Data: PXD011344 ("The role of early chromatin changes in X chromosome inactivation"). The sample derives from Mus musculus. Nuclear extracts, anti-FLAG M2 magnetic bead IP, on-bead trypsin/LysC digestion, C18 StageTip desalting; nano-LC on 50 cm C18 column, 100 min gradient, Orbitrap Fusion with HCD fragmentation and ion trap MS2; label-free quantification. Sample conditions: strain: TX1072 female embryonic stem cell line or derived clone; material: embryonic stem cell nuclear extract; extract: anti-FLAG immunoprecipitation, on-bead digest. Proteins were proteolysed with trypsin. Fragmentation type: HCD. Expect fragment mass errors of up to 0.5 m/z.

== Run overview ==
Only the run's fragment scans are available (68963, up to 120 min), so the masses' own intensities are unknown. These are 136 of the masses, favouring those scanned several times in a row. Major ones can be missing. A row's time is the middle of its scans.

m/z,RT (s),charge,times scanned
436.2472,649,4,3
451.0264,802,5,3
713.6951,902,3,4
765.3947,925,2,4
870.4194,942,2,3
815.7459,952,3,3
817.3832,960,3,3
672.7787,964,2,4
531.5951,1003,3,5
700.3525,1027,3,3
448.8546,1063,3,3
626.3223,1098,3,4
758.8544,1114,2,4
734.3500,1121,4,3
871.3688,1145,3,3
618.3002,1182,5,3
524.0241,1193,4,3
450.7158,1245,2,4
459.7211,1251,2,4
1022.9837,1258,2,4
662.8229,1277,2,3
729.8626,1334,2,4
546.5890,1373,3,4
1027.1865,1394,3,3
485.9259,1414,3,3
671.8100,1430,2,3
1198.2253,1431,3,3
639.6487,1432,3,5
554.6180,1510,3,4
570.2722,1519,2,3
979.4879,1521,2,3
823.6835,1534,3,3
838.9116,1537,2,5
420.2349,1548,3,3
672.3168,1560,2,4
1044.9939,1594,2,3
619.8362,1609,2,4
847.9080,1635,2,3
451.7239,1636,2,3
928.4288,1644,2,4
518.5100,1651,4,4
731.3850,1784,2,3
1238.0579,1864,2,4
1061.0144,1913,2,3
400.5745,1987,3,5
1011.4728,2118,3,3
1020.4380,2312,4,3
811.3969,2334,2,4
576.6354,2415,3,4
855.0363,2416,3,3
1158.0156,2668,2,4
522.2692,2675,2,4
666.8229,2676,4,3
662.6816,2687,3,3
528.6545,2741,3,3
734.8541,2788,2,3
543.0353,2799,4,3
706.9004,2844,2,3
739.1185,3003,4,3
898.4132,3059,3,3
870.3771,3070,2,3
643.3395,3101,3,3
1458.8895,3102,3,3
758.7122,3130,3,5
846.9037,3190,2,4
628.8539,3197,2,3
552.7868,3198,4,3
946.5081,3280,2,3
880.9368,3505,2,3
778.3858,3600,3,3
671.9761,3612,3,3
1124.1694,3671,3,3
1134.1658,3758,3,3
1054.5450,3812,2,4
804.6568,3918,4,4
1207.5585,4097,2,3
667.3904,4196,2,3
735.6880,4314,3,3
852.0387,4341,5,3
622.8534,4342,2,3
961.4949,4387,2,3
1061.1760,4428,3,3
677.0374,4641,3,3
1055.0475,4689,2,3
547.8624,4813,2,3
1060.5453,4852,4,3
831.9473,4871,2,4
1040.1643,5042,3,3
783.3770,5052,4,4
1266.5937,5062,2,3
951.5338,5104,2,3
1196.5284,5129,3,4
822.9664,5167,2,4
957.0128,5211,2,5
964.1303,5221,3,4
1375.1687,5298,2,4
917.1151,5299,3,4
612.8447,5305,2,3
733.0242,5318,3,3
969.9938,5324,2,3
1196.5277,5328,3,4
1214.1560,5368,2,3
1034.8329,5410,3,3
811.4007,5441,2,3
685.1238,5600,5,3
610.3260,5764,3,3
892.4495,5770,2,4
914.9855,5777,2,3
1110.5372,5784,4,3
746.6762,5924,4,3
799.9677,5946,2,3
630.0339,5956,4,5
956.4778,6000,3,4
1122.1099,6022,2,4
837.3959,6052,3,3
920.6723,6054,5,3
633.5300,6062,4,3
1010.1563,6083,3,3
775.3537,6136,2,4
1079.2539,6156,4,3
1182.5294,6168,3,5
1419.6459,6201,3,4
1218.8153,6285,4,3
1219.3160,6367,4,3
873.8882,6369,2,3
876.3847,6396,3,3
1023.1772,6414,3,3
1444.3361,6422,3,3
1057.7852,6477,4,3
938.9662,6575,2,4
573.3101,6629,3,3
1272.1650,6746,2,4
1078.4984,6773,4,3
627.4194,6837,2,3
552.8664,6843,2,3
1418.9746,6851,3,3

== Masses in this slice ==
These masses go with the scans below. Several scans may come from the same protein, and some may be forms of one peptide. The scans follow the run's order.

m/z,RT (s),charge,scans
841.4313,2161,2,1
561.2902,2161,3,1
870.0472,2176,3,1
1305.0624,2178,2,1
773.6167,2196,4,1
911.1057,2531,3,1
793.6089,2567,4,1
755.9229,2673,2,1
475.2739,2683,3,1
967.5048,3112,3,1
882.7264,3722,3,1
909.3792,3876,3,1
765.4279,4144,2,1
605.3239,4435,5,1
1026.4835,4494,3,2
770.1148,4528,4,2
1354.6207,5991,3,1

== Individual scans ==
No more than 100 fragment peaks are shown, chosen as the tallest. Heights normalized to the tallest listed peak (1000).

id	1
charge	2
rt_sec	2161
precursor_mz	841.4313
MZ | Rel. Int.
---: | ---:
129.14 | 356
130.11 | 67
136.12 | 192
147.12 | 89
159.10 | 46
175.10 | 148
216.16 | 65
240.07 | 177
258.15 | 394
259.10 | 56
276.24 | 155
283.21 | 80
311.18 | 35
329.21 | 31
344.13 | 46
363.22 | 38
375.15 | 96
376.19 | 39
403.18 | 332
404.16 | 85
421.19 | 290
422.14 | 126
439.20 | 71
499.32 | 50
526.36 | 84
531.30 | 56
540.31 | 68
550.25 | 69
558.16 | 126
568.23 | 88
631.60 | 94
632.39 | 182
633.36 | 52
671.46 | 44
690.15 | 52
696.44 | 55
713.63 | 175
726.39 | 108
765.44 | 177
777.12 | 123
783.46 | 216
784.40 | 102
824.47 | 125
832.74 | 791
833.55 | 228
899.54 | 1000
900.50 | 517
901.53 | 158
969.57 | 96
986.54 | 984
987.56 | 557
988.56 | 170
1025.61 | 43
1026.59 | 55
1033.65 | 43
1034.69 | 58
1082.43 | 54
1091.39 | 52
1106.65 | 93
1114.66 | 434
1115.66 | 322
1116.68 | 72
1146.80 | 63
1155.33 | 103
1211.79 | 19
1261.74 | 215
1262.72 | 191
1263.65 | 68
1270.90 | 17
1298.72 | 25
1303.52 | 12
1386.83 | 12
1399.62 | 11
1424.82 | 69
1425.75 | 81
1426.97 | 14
Candidate peptides:
- EQYFKSPAVTLNER (prob. 99%)
Matched peaks: 899.54 = y8+; 986.54 = y9+; 832.74 = precursor-H2O++; 987.56 = y9+ isotope; 900.50 = y8+ isotope; 1114.66 = y10+; 258.15 = b2+; 403.18 = b3-H2O+; 1115.66 = y10+ isotope; 421.19 = b3+; 783.46 = b6+; 1261.74 = y11+; 136.12 = imm(Y); 1262.72 = y11+ isotope; 632.39 = y5+; 765.44 = b6-H2O+; 240.07 = b2-H2O+; 175.10 = y1+; 558.16 = y10++; 777.12 = y13++; 784.40 = b6+ isotope; 969.57 = y9-NH3+; 631.60 = y11++; 568.23 = b4+; 1424.82 = y12+; 550.25 = b4-H2O+; 540.31 = a4+; 531.30 = y4+; 696.44 = b5+; 633.36 = y5+ isotope; 1033.65 = b9-NH3+

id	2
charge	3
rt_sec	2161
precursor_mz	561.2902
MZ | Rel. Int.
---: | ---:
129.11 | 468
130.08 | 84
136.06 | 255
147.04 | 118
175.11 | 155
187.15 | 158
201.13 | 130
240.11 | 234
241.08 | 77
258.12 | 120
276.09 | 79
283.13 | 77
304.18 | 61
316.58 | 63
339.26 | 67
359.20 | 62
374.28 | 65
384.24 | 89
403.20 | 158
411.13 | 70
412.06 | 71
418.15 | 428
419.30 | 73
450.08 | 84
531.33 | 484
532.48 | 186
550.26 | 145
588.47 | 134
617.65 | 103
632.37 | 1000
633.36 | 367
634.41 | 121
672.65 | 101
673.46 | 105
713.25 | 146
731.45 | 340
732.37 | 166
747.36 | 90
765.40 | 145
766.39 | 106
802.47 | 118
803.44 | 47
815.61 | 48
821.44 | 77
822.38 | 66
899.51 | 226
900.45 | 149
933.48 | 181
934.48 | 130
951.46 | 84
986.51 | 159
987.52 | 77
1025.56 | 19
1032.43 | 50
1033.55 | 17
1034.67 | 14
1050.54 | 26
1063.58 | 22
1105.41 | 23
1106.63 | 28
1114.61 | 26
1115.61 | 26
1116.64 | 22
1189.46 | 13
Same neutral mass as scan 1, in a different charge state and at about the same time. Recurring here: scan 1's b2+, y1+, y4+, y5+, y8+, y9+ and y10+.
Candidate peptides:
- EQYFKSPAVTLNER (prob. 99%)
Matched peaks: 632.37 = y5+; 531.33 = y4+; 418.15 = y3+; 633.36 = y5+ isotope; 731.45 = y6+; 136.06 = imm(Y); 240.11 = b2-H2O+; 899.51 = y8+; 532.48 = y4+ isotope; 933.48 = b8-H2O+; 732.37 = y6+ isotope; 986.51 = y9+; 403.20 = b3-H2O+; 175.11 = y1+; 900.45 = y8+ isotope; 713.25 = y12++; 765.40 = b6-H2O+; 550.26 = b4-H2O+; 934.48 = b8-H2O+ isotope; 258.12 = b2+; 802.47 = y7+; 450.08 = y8++; 951.46 = b8+; 987.52 = y9+ isotope; 419.30 = y3+ isotope; 304.18 = y2+; 1032.43 = b9-H2O+; 803.44 = y7+ isotope; 1050.54 = b9+; 1114.61 = y10+

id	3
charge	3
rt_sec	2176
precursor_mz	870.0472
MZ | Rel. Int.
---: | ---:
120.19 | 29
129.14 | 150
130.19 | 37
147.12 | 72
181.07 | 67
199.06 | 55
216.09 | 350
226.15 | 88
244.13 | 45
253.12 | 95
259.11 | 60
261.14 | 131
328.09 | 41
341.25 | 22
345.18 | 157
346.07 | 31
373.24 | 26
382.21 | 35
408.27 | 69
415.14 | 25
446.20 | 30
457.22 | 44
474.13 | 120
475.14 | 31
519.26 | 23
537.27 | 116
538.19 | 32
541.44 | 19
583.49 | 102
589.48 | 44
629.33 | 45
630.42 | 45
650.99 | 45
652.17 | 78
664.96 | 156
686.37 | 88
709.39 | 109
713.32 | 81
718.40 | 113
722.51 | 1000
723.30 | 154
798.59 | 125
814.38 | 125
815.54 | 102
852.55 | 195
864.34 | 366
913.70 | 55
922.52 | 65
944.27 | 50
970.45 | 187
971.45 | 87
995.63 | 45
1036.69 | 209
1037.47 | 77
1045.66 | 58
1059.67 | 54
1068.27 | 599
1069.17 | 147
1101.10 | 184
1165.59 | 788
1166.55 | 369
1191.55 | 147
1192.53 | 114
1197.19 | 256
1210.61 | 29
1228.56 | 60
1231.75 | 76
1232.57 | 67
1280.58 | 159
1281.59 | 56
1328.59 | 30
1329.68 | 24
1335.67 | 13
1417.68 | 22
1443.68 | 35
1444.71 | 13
Candidate peptides:
- SQEEPKDTFEHDPSESIDEFNK (prob. 99%)
Matched peaks: 722.51 = b12++; 1165.59 = y10+; 1068.27 = y18++; 1166.55 = y10+ isotope; 864.34 = precursor-H2O+++; 216.09 = b2+; 1197.19 = y20++; 1036.69 = b18++; 852.55 = y7+; 1101.10 = b19++; 1280.58 = y11+; 345.18 = b3+; 664.96 = b11++; 129.14 = y1-H2O+; 1191.55 = b10+; 261.14 = y2+; 798.59 = y20+++; 814.38 = b7+ or b14++; 474.13 = b4+; 537.27 = y4+; 1192.53 = b10+ isotope; 709.39 = y12++; 583.49 = y10++; 713.32 = b12-H2O++; 652.17 = y5+; 1231.75 = b21++; 147.12 = y1+; 408.27 = y3+; 922.52 = b16++; 1281.59 = y11+ isotope; 199.06 = b2-NH3+; 244.13 = y2-NH3+; 457.22 = b4-NH3+; 328.09 = b3-NH3+; 1443.68 = b12+; 538.19 = y4+ isotope; 475.14 = b4+ isotope; 446.20 = a4+; 1328.59 = b11+; 120.19 = imm(F); 1329.68 = b11+ isotope; 519.26 = y4-H2O+; 1417.68 = y12+; 1444.71 = b12+ isotope

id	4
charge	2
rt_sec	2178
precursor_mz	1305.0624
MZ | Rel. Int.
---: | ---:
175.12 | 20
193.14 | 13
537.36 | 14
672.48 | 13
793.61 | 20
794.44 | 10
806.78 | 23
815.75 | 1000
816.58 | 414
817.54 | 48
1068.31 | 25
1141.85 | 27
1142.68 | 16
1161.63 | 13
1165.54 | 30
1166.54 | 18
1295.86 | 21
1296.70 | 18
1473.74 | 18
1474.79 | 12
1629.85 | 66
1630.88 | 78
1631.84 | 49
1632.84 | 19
Candidate peptides: none found

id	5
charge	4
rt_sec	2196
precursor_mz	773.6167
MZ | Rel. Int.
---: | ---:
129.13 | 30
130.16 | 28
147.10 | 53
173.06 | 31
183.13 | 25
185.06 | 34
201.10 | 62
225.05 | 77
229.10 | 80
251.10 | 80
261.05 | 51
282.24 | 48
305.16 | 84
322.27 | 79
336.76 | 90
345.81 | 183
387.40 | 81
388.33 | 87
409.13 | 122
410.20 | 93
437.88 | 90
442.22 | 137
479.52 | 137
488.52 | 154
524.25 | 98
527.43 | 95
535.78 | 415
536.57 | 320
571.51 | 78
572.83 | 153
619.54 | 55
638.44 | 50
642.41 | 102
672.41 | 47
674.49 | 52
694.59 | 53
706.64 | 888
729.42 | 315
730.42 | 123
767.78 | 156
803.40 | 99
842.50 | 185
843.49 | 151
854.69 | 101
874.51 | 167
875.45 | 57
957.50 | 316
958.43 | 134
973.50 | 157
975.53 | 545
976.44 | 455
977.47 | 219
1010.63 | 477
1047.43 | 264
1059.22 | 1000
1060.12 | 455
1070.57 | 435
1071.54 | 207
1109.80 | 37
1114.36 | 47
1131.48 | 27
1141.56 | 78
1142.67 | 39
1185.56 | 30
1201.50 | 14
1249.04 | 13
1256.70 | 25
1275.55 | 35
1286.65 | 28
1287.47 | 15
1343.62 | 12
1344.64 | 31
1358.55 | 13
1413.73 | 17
Candidate peptides:
- SPHSPSPIATPPSQSSSCSDAPMLSTVHSAK (prob. 99%)
Matched peaks: 1059.22 = y21++; 706.64 = y21+++; 975.53 = b10+; 1010.63 = y20++; 1070.57 = y10+; 535.78 = y10++; 957.50 = b10-H2O+; 729.42 = y7+; 1071.54 = y10+ isotope; 842.50 = y8+; 345.81 = b7++; 874.51 = b9+; 973.50 = y9+; 767.78 = y15++; 488.52 = b10++; 442.22 = y4+; 958.43 = b10-H2O+ isotope; 730.42 = y7+ isotope; 409.13 = b4+; 642.41 = y6+; 854.69 = y17++; 803.40 = b8+; 524.25 = y5-NH3+; 437.88 = b9++; 305.16 = y3+; 322.27 = b3+; 571.51 = y11++; 1141.56 = y11+; 201.10 = y2-NH3+; 875.45 = b9+ isotope; 147.10 = y1+; 1142.67 = y11+ isotope; 1109.80 = y22++; 185.06 = b2+; 129.13 = y1-H2O+; 1343.62 = y13+

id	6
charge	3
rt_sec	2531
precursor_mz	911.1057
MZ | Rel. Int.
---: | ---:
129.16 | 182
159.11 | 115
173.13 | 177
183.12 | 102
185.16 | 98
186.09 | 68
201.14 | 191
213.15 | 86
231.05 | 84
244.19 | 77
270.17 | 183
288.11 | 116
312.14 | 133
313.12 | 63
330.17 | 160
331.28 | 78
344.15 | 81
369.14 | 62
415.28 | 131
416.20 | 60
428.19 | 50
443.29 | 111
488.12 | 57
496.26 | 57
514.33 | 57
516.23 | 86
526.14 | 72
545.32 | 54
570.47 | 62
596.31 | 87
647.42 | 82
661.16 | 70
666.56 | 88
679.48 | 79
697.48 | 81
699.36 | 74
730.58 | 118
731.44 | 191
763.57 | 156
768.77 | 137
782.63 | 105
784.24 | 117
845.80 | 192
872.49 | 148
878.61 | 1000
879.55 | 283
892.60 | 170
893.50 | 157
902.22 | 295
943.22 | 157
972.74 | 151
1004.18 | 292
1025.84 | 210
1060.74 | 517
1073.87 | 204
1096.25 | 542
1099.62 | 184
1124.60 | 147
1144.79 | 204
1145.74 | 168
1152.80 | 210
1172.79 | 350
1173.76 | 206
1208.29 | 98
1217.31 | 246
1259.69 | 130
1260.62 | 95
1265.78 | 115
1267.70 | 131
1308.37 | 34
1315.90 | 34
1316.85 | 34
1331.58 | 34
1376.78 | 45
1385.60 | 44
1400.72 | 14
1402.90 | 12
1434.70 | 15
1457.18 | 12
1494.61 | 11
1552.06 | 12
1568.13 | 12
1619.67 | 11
Candidate peptides:
- VTELALS(+79.97)VEHLQNQNSEKDQVNR (prob. 65%)
Matched peaks: 878.61 = precursor-H3PO4+++; 1096.25 = y19-H3PO4++; 1060.74 = y18-H3PO4++; 1172.79 = b20++; 1004.18 = y17-H3PO4++; 1217.31 = y21-H3PO4++ or y10+; 1152.80 = y20-H3PO4++; 201.14 = b2+; 1099.62 = b19-H2O++; 173.13 = a2+; 330.17 = b3+; 312.14 = b3-H2O+; 1267.70 = y22-H3PO4++; 415.28 = a4+; 730.58 = y12++; 443.29 = b4+; 183.12 = b2-H2O+; 666.56 = y11++; 516.23 = y4+; 496.26 = b5-H2O+; 488.12 = y8++; 514.33 = b5+; 545.32 = y9++; 1316.85 = y22++; 1331.58 = y11+; 1400.72 = b12+

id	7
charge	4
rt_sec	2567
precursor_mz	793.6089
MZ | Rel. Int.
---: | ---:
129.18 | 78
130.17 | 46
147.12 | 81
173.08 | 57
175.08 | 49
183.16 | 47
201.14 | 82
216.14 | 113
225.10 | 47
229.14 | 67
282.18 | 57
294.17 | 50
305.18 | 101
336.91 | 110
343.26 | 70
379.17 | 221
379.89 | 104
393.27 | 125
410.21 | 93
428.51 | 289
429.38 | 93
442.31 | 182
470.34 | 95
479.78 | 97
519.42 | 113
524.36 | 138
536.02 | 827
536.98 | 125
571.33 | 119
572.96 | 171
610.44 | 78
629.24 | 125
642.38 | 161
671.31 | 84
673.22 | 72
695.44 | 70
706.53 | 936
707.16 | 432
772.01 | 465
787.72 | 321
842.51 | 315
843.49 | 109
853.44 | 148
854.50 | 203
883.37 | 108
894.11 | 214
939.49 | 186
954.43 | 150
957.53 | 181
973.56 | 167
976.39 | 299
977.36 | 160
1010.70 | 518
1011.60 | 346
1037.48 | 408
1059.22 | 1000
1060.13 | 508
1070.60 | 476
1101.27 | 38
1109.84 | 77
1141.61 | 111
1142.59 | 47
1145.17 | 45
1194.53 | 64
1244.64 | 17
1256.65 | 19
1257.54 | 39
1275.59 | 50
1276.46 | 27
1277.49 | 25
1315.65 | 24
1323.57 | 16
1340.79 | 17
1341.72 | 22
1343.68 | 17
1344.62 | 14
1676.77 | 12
Candidate peptides:
- SPHS(+79.97)PSPIATPPSQSSSCSDAPMLSTVHSAK (prob. 40%)
- SPHSPS(+79.97)PIATPPSQSSSCSDAPMLSTVHSAK (prob. 30%)
- S(+79.97)PHSPSPIATPPSQSSSCSDAPMLSTVHSAK (prob. 25%)
Localization is not certain.
Matched peaks (top candidate): 1059.22 = y21++; 706.53 = y21+++; 536.02 = y10++; 1010.70 = y20++; 1070.60 = y10+; 1037.48 = b10-H2O+; 842.51 = y8+; 854.50 = y17++ or b17-H2O++; 442.31 = y4+; 957.53 = b10-H3PO4+; 973.56 = y9+; 642.38 = y6+; 954.43 = b9+; 524.36 = y5-NH3+; 393.27 = b8-H3PO4++; 571.33 = y11++; 519.42 = b10-H2O++; 1141.61 = y11+; 336.91 = b7-H3PO4++; 843.49 = y8+ isotope; 883.37 = b8+; 305.18 = y3+; 201.14 = y2-NH3+; 147.12 = y1+; 129.18 = y1-H2O+; 1109.84 = y22++; 673.22 = b6+; 294.17 = a3+; 1142.59 = y11+ isotope; 1145.17 = y23++; 1256.65 = y12+; 1343.68 = y13+; 1344.62 = y13+ isotope

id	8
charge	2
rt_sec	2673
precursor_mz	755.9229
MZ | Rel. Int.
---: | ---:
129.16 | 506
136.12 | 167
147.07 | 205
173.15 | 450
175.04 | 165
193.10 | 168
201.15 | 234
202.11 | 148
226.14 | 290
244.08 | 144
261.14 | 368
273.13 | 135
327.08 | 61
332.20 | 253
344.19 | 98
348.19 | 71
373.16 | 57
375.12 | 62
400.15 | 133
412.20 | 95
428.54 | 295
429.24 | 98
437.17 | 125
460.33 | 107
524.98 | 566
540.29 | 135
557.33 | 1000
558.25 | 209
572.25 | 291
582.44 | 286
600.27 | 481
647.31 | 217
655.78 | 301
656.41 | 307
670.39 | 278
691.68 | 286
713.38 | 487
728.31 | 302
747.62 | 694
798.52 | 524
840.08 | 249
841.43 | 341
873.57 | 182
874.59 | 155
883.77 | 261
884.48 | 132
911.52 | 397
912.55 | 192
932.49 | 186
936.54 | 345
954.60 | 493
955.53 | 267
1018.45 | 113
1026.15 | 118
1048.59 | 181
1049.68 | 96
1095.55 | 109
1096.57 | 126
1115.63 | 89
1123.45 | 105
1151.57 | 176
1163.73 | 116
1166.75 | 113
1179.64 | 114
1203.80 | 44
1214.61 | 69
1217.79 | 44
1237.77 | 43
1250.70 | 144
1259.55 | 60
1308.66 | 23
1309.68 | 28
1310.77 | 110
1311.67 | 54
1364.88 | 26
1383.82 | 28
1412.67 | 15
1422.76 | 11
Candidate peptides:
- SIFDHIKLPQANK (prob. 99%)
Matched peaks: 557.33 = y5+; 524.98 = y9++; 798.52 = y7+; 129.16 = y1-H2O+; 954.60 = b8+; 713.38 = b6+; 600.27 = b5+; 173.15 = a2+; 911.52 = y8+; 261.14 = y2+; 936.54 = b8-H2O+; 841.43 = b7+; 655.78 = y11++; 572.25 = a5+; 582.44 = y10++; 670.39 = y6+; 955.53 = b8+ isotope; 332.20 = y3+; 201.15 = b2+; 558.25 = y5+ isotope; 147.07 = y1+; 912.55 = y8+ isotope; 1048.59 = y9+; 1250.70 = b11+; 244.08 = y2-NH3+; 540.29 = y5-NH3+; 1163.73 = y10+; 1179.64 = b10+; 1310.77 = y11+; 460.33 = y4+; 1049.68 = y9+ isotope; 348.19 = b3+; 1311.67 = y11+ isotope; 1364.88 = b12+

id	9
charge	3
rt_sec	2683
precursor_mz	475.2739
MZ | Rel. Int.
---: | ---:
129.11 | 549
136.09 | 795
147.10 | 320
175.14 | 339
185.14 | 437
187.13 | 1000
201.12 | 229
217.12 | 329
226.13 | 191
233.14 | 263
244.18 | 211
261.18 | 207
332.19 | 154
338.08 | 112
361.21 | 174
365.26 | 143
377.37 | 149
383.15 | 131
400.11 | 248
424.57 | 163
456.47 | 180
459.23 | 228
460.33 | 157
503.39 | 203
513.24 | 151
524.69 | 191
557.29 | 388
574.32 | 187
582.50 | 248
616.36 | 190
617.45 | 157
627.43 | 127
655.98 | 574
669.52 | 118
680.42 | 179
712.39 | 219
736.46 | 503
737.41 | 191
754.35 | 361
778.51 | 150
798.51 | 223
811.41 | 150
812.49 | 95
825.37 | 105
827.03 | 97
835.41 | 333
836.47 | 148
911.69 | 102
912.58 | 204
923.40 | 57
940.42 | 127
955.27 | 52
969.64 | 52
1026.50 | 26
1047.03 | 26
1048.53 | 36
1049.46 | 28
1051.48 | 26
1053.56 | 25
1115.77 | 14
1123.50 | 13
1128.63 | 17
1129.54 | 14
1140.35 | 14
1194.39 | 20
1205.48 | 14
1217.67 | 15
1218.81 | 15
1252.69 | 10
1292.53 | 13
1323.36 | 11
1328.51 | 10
Against scan 8, the neutral mass is about 87.03 Da lighter. Shared peaks include scan 8's y1+, y3+, y5+, y7+, y8+, y9+, y9++ and y11++. Moved by the same mass: that scan's b5+ to 513.24 (b4+ here), b7+ to 754.35 (b6+ here).
Candidate peptides:
- IFDHIKLPQANK (prob. 99%)
Matched peaks: 655.98 = y11++; 129.11 = y1-H2O+; 736.46 = b6-H2O+; 557.29 = y5+; 754.35 = b6+; 147.10 = y1+; 233.14 = a2+; 400.11 = y7++; 582.50 = y10++ or b10++; 798.51 = y7+; 244.18 = y2-NH3+ or b2-NH3+; 261.18 = y2+ or b2+; 737.41 = b6-H2O+ isotope; 524.69 = y9++; 456.47 = y8++; 332.19 = y3+; 513.24 = b4+; 365.26 = b9+++; 911.69 = y8+; 1048.53 = y9+; 1049.46 = y9+ isotope

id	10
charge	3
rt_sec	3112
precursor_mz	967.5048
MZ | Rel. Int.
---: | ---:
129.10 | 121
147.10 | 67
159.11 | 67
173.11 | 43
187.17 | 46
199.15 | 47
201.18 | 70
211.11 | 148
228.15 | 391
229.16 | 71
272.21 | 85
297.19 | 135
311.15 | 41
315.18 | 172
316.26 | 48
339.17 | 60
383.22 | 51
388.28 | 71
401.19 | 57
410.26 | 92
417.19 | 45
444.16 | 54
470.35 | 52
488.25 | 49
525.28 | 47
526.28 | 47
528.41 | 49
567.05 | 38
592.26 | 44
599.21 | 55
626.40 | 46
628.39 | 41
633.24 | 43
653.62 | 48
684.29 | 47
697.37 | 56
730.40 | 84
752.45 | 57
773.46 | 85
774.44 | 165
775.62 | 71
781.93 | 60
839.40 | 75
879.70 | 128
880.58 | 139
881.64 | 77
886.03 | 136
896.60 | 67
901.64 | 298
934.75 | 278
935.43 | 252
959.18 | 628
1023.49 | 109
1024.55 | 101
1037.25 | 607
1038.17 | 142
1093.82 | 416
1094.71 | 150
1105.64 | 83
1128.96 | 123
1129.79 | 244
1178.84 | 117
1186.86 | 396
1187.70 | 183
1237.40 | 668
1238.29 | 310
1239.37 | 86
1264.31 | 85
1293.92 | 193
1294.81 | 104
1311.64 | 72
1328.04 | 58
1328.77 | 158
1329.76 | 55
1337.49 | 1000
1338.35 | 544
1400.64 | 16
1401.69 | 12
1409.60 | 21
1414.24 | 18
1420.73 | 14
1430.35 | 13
Candidate peptides:
- VQSLTDALTQSSASLSSTQDKNLHLQK (prob. 99%)
Matched peaks: 1337.49 = y25++; 1237.40 = y23++; 1037.25 = y19++; 1093.82 = y20++; 1186.86 = y22++; 228.15 = b2+; 934.75 = y26+++; 1293.92 = y24++; 315.18 = b3+; 211.11 = b2-NH3+; 880.58 = y7+; 297.19 = b3-H2O+; 1128.96 = y21++; 129.10 = y1-H2O+; 410.26 = b4-H2O+; 1105.64 = y9-H2O+; 881.64 = y7+ isotope; 1311.64 = y11+; 388.28 = y3+; 147.10 = y1+; 752.45 = y6+; 697.37 = b7-H2O+; 525.28 = y4+; 626.40 = b6-H2O+

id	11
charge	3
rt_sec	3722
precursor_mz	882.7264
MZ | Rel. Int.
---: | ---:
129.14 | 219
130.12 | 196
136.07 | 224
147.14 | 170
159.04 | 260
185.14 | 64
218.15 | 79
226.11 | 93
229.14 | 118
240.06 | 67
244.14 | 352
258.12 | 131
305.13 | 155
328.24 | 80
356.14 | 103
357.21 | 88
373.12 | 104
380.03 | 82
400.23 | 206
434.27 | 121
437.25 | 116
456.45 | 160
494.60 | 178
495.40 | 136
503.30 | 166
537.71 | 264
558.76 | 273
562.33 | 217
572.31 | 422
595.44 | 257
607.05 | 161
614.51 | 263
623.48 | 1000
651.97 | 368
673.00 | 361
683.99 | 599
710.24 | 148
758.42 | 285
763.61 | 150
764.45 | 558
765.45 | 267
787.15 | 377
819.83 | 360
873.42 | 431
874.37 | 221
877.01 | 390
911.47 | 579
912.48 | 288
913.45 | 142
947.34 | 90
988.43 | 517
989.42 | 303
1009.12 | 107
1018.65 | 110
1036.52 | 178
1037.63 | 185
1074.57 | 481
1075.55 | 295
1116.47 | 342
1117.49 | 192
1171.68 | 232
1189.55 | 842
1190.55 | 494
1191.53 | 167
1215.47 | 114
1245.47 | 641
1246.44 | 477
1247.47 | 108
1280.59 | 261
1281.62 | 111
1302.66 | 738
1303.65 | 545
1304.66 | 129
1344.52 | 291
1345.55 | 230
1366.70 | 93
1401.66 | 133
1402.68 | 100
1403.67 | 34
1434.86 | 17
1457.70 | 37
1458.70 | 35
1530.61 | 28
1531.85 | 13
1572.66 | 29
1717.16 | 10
Candidate peptides:
- GRADGDWDDQEVLDYFSDKESAK (prob. 99%)
Matched peaks: 623.48 = b11++; 1189.55 = y10+; 1302.66 = y11+; 1245.47 = b11+; 911.47 = y8+; 764.45 = y7+; 1303.65 = y11+ isotope; 988.43 = b9+; 1190.55 = y10+ isotope; 1074.57 = y9+; 1246.44 = b11+ isotope; 873.42 = b8+; 572.31 = b6+; 877.01 = precursor-H2O+++; 787.15 = b14++; 651.97 = y11++; 673.00 = b12++; 1116.47 = b10+; 989.42 = b9+ isotope; 1075.55 = y9+ isotope; 1344.52 = b12+; 912.48 = y8+ isotope; 758.42 = b7+; 558.76 = b10++; 765.45 = y7+ isotope; 537.71 = y9++; 614.51 = b11-H2O++; 159.04 = imm(W); 595.44 = y10++; 1171.68 = b20++; 1345.55 = b12+ isotope; 136.07 = imm(Y); 874.37 = b8+ isotope; 129.14 = y1-H2O+; 562.33 = y5+; 400.23 = b4+; 1117.49 = b10+ isotope; 147.14 = y1+; 456.45 = y8++; 305.13 = y3+; 1401.66 = y12+; 434.27 = y4+; 229.14 = b5++; 437.25 = b8++; 1215.47 = b21++; 1402.68 = y12+ isotope; 380.03 = b7++; 218.15 = y2+; 1457.70 = b13+; 1458.70 = b13+ isotope; 1572.66 = b14+; 1530.61 = y13+

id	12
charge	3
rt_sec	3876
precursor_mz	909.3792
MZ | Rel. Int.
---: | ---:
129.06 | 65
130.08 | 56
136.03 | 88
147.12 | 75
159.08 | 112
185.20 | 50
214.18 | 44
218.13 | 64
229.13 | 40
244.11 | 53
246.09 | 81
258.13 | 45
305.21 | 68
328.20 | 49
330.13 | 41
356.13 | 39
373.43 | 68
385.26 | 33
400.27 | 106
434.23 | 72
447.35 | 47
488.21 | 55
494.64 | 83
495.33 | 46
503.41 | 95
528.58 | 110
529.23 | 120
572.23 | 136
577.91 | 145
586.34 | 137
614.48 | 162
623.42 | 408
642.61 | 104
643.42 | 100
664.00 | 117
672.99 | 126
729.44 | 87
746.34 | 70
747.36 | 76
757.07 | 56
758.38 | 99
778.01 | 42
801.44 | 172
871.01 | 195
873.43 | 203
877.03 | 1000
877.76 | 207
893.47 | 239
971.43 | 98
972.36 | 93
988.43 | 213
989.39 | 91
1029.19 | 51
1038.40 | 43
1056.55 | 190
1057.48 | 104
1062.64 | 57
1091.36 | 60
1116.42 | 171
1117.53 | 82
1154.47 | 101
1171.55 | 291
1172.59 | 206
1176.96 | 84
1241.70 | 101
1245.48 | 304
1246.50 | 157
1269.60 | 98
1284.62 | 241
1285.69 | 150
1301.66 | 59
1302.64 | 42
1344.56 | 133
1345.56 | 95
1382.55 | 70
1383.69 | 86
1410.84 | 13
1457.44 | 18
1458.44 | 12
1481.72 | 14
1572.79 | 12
Relative to scan 11, the neutral mass is about 79.96 Da heavier. The peaks in common include that scan's b11++, b12+, b12++, b14+, y1+, y2+, y3+ and y4+. Shifted by that mass, divided by the ion's charge: that scan's y9+ to 1154.47, y9++ to 577.91, y10+ to 1269.60, y11+ to 1382.55, y12+ to 1481.72.
Candidate peptides:
- GRADGDWDDQEVLDYFS(+79.97)DKESAK (prob. 90%)
Matched peaks: 877.03 = precursor-H3PO4+++; 623.42 = b11++; 1245.48 = b11+; 1171.55 = y10-H3PO4+; 1284.62 = y11-H3PO4+; 893.47 = y8-H3PO4+; 988.43 = b9+; 1172.59 = y10-H3PO4+ isotope; 873.43 = b8+; 1056.55 = y9-H3PO4+; 1116.42 = b10+; 614.48 = b11-H2O++; 1246.50 = b11+ isotope; 1285.69 = y11-H3PO4+ isotope; 577.91 = y9++; 586.34 = y10-H3PO4++ or y15-H3PO4+++; 572.23 = b6+; 1344.56 = b12+; 672.99 = b12++; 664.00 = b12-H2O++; 159.08 = imm(W); 400.27 = b4+; 1057.48 = y9-H3PO4+ isotope; 1154.47 = y9+; 1241.70 = b22-H3PO4++; 758.38 = b7+; 1269.60 = y10+; 971.43 = b9-NH3+; 1345.56 = b12+ isotope; 989.39 = b9+ isotope; 136.03 = imm(Y); 729.44 = b13++; 1383.69 = y12-H3PO4+; 494.64 = b9++ or y12+++; 1117.53 = b10+ isotope; 147.12 = y1+; 434.23 = y4+; 1382.55 = y11+; 746.34 = y7-H3PO4+; 305.21 = y3+; 129.06 = y1-H2O+; 218.13 = y2+; 757.07 = y13-H3PO4++; 1029.19 = y17-H3PO4++; 447.35 = y8-H3PO4++; 214.18 = b2+; 778.01 = b14-H2O++; 229.13 = b5++; 1481.72 = y12+; 1572.79 = b14+

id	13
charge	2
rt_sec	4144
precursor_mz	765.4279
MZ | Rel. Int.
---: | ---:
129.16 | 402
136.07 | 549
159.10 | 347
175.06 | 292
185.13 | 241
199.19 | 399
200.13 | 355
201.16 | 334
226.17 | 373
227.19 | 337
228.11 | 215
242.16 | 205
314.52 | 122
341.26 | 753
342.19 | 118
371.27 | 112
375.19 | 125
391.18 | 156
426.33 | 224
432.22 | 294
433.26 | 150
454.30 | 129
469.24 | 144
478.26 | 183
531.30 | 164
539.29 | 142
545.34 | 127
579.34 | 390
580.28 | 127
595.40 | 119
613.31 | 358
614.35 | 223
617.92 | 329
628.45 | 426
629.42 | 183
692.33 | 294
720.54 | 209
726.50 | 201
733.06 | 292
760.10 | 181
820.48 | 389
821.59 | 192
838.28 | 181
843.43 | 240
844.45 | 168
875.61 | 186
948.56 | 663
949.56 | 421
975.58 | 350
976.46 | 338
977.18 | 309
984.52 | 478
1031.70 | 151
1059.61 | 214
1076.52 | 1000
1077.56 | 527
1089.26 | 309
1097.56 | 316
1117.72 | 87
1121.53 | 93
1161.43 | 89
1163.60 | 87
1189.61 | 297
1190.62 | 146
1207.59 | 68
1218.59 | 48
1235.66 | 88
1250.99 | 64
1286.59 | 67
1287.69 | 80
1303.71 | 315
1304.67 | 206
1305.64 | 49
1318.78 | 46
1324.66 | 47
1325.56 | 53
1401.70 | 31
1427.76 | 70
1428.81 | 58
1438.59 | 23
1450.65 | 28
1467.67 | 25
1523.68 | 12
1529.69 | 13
Candidate peptides:
- LLNIQQQLTCSLR (prob. 99%)
Matched peaks: 1076.52 = y9+; 341.26 = b3+; 948.56 = y8+; 1077.56 = y9+ isotope; 949.56 = y8+ isotope; 199.19 = a2+; 579.34 = y5+; 820.48 = y7+; 1303.71 = y11+; 1189.61 = y10+; 692.33 = y6+; 175.06 = y1+; 426.33 = a4+; 1059.61 = y9-NH3+; 1304.67 = y11+ isotope; 821.59 = y7+ isotope; 478.26 = y4+; 1190.62 = y10+ isotope; 454.30 = b4+; 580.28 = y5+ isotope; 375.19 = y3+; 595.40 = y10++; 1286.59 = y11-NH3+

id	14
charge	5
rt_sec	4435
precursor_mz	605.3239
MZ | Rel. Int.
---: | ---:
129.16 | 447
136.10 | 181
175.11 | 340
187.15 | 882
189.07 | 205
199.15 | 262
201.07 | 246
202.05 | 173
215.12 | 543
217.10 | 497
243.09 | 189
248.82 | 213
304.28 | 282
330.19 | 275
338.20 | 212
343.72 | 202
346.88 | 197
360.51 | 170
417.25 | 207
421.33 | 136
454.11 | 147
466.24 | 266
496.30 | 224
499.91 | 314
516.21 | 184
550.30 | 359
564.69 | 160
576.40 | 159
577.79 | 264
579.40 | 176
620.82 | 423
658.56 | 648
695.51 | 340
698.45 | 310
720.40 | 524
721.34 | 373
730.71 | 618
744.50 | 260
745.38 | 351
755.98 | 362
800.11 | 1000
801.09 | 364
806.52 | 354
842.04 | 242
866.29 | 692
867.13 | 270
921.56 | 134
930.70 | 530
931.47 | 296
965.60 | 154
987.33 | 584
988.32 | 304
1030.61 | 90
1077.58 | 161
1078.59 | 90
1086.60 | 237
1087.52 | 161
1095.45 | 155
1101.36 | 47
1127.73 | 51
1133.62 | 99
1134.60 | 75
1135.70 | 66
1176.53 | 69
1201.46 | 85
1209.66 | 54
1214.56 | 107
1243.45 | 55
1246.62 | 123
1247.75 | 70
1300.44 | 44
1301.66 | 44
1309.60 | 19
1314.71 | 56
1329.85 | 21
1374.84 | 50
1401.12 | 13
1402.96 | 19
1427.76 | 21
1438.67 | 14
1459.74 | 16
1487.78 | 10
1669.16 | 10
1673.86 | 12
Candidate peptides:
- LHNNQLISELEGSVIKLEEQKSDLER isolated at M+1 (prob. 95%)
Matched peaks: 866.29 = y15++; 658.56 = y17+++; 730.71 = y19+++; 987.33 = y17++; 930.70 = y16++; 720.40 = b6+; 620.82 = y16+++; 175.11 = y1+; 304.28 = y2+; 577.79 = y15+++; 744.50 = y12++; 417.25 = y3+; 579.40 = a5+; 1095.45 = y19++; 921.56 = y16-H2O++; 1246.62 = y10+; 1133.62 = y9+; 1134.60 = y9+ isotope; 1247.75 = y10+ isotope; 1374.84 = y11+; 1673.86 = y14+; 1487.78 = y12+

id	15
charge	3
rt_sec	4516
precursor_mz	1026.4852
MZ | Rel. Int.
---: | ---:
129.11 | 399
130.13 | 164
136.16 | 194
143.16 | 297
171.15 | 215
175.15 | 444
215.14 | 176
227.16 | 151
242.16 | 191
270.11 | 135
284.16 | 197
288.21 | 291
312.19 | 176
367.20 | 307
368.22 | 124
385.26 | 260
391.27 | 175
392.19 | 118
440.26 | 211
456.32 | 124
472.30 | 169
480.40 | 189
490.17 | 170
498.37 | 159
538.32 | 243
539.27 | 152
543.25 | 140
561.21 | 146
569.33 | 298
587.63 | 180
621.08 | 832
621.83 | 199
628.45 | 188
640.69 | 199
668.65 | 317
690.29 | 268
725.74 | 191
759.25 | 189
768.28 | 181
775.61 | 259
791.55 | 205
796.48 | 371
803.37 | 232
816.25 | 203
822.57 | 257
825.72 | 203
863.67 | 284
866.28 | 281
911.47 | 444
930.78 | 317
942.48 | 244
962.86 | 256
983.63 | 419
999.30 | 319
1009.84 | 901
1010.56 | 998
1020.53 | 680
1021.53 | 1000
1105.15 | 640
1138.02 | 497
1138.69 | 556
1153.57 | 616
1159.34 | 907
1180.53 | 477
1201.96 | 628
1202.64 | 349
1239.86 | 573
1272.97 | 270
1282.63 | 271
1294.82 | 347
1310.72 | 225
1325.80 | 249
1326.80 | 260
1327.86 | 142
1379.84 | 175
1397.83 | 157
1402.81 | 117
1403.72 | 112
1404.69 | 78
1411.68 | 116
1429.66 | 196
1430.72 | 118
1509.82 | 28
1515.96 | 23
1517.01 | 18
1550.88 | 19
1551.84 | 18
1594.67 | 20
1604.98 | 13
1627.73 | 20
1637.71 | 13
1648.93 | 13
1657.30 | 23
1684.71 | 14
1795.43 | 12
Candidate peptides:
- ASESDAEIKDMKETIFELEDQVEQHR (prob. 99%)
Matched peaks: 1010.56 = b18-H2O++; 1020.53 = precursor-H2O+++; 1153.57 = y9+; 1138.02 = y18++; 175.15 = y1+; 911.47 = y7+; 796.48 = y6+; 1294.82 = y21++; 930.78 = y23+++; 569.33 = y4+; 288.21 = b3+; 863.67 = y21+++; 1282.63 = y10+; 690.29 = b7+; 822.57 = y13++; 803.37 = b8+; 1310.72 = b23-H2O++; 440.26 = y3+; 1429.66 = y11+; 759.25 = y18+++ or b14-H2O++; 768.28 = b14++; 312.19 = y2+; 490.17 = b5+; 472.30 = b5-H2O+; 561.21 = b6+; 543.25 = b6-H2O+; 270.11 = b3-H2O+; 456.32 = y7++; 1430.72 = y11+ isotope; 1411.68 = y11-H2O+; 1648.93 = b15+

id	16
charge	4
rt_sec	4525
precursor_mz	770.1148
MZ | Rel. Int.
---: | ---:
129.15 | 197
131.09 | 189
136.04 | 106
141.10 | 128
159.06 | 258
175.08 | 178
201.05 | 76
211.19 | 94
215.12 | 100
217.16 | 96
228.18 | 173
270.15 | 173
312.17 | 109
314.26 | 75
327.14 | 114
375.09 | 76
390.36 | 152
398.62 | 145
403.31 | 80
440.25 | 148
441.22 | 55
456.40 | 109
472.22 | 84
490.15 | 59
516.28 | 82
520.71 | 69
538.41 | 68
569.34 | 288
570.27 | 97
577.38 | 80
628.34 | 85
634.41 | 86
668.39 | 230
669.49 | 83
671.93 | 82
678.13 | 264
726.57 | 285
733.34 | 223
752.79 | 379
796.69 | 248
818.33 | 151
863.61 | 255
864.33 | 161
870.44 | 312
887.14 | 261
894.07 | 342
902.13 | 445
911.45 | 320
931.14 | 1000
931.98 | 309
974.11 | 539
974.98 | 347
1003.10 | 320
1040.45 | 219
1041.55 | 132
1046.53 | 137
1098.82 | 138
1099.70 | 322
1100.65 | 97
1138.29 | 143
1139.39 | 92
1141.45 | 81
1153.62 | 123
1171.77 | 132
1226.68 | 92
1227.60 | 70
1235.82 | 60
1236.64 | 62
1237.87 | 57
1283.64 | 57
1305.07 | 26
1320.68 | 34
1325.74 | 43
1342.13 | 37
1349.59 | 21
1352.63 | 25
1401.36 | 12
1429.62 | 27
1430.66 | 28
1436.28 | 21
The same neutral mass as scan 15, in a different charge state and at about the same time. Shared peaks include that scan's y4+, y7+, y7++, y9+, y11+, y18++, y21+++ and y23+++.
Candidate peptides:
- ASESDAEIKDMKETIFELEDQVEQHR (prob. 99%)
Matched peaks: 931.14 = y23+++; 974.11 = y24+++; 902.13 = y22+++; 1003.10 = y25+++; 911.45 = y7+; 569.34 = y4+; 678.13 = y16+++; 887.14 = y14++; 159.06 = b2+; 863.61 = y21+++; 668.39 = y5+; 1040.45 = y8+; 131.09 = a2+; 175.08 = y1+; 270.15 = b3-H2O+; 440.25 = y3+; 398.62 = y6++; 1138.29 = y18++; 1046.53 = b10+; 1041.55 = y8+ isotope; 141.10 = b2-H2O+; 1153.62 = y9+; 456.40 = y7++; 312.17 = y2+; 570.27 = y4+ isotope; 634.41 = y15+++; 472.22 = b5-H2O+; 669.49 = y5+ isotope; 1141.45 = b20++; 577.38 = y9++; 375.09 = b4+; 520.71 = y8++; 490.15 = b5+; 441.22 = y3+ isotope; 1430.66 = y11+ isotope; 1429.62 = y11+; 1352.63 = y22++

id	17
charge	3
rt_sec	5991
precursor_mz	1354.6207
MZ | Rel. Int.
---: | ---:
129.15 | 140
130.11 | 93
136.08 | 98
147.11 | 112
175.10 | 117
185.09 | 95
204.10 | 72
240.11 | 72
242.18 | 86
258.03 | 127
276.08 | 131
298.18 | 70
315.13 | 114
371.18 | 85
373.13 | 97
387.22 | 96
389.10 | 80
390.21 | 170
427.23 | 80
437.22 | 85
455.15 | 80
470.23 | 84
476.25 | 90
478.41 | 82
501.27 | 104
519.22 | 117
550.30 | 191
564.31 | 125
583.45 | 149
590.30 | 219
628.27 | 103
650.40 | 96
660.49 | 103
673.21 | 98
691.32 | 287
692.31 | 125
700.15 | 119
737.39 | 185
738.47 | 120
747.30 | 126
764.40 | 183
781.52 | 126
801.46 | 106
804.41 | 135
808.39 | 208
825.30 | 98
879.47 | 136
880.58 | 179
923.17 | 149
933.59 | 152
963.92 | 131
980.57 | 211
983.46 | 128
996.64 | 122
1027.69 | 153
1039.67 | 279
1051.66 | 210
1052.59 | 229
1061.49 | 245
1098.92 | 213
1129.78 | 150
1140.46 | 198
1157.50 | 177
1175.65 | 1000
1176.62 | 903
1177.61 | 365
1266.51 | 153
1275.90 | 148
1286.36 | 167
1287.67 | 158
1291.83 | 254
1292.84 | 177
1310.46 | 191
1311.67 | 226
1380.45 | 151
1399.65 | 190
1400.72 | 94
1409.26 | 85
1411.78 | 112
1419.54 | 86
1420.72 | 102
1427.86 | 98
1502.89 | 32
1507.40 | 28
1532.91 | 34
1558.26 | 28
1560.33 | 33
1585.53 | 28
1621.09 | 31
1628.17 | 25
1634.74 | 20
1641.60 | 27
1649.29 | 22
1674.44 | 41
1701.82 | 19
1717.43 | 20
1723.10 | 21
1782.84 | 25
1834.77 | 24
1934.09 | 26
Candidate peptides:
- MEENQHSTAEELQATLQELSDQQQMVQELTAENEK isolated at M+2 (prob. 85%)
Matched peaks: 691.32 = y6+; 1061.49 = y9+; 590.30 = y5+; 1051.66 = y18-H2O++; 1140.46 = b10-NH3+; 1310.46 = y34+++; 1399.65 = b12+; 764.40 = b13++; 1157.50 = b10+; 390.21 = y3+; 933.59 = y8+; 129.15 = y1-H2O+; 804.41 = y7+; 276.08 = y2+; 692.31 = y6+ isotope; 519.22 = y4+; 147.11 = y1+; 501.27 = y4-H2O+; 373.13 = y3-NH3+ or b3-NH3+; 1400.72 = b12+ isotope

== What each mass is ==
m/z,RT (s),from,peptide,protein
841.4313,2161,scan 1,EQYFKSPAVTLNER,Bclaf1
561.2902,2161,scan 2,EQYFKSPAVTLNER,Bclaf1
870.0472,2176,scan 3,SQEEPKDTFEHDPSESIDEFNK,Bclaf1
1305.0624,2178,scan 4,unassigned,-
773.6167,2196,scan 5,SPHSPSPIATPPSQSSSCSDAPMLSTVHSAK,Bclaf1
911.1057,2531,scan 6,VTELALS(+79.97)VEHLQNQNSEKDQVNR (uncertain),"Crocc, if the peptide is right"
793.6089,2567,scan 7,SPHS(+79.97)PSPIATPPSQSSSCSDAPMLSTVHSAK (site uncertain),Bclaf1
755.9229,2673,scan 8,SIFDHIKLPQANK,Bclaf1
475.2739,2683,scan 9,IFDHIKLPQANK,Bclaf1
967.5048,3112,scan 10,VQSLTDALTQSSASLSSTQDKNLHLQK,Crocc
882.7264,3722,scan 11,GRADGDWDDQEVLDYFSDKESAK,Bclaf1
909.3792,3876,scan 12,GRADGDWDDQEVLDYFS(+79.97)DKESAK,Bclaf1
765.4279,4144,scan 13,LLNIQQQLTCSLR,Specc1
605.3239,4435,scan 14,LHNNQLISELEGSVIKLEEQKSDLER isolated at M+1,Specc1
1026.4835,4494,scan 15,ASESDAEIKDMKETIFELEDQVEQHR,Specc1
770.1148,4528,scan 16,ASESDAEIKDMKETIFELEDQVEQHR,Specc1
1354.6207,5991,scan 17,MEENQHSTAEELQATLQELSDQQQMVQELTAENEK isolated at M+2,Specc1

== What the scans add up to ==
- Scans 1, 2, 3, 5, 7, 8, 9, 11 and 12: 6 peptides of Bcl-2-associated transcription factor 1 (Bclaf1, Q8K019). These scans cover residues 183-204, 224-254, 367-389, 585-597 and 616-629 of its 919 residues.
- Scans 13, 14, 15, 16 and 17: 4 peptides of Cytospin-B (Specc1, Q5SXY1). These scans cover residues 379-413, 483-495, 651-676 and 680-705 of its 1067 residues.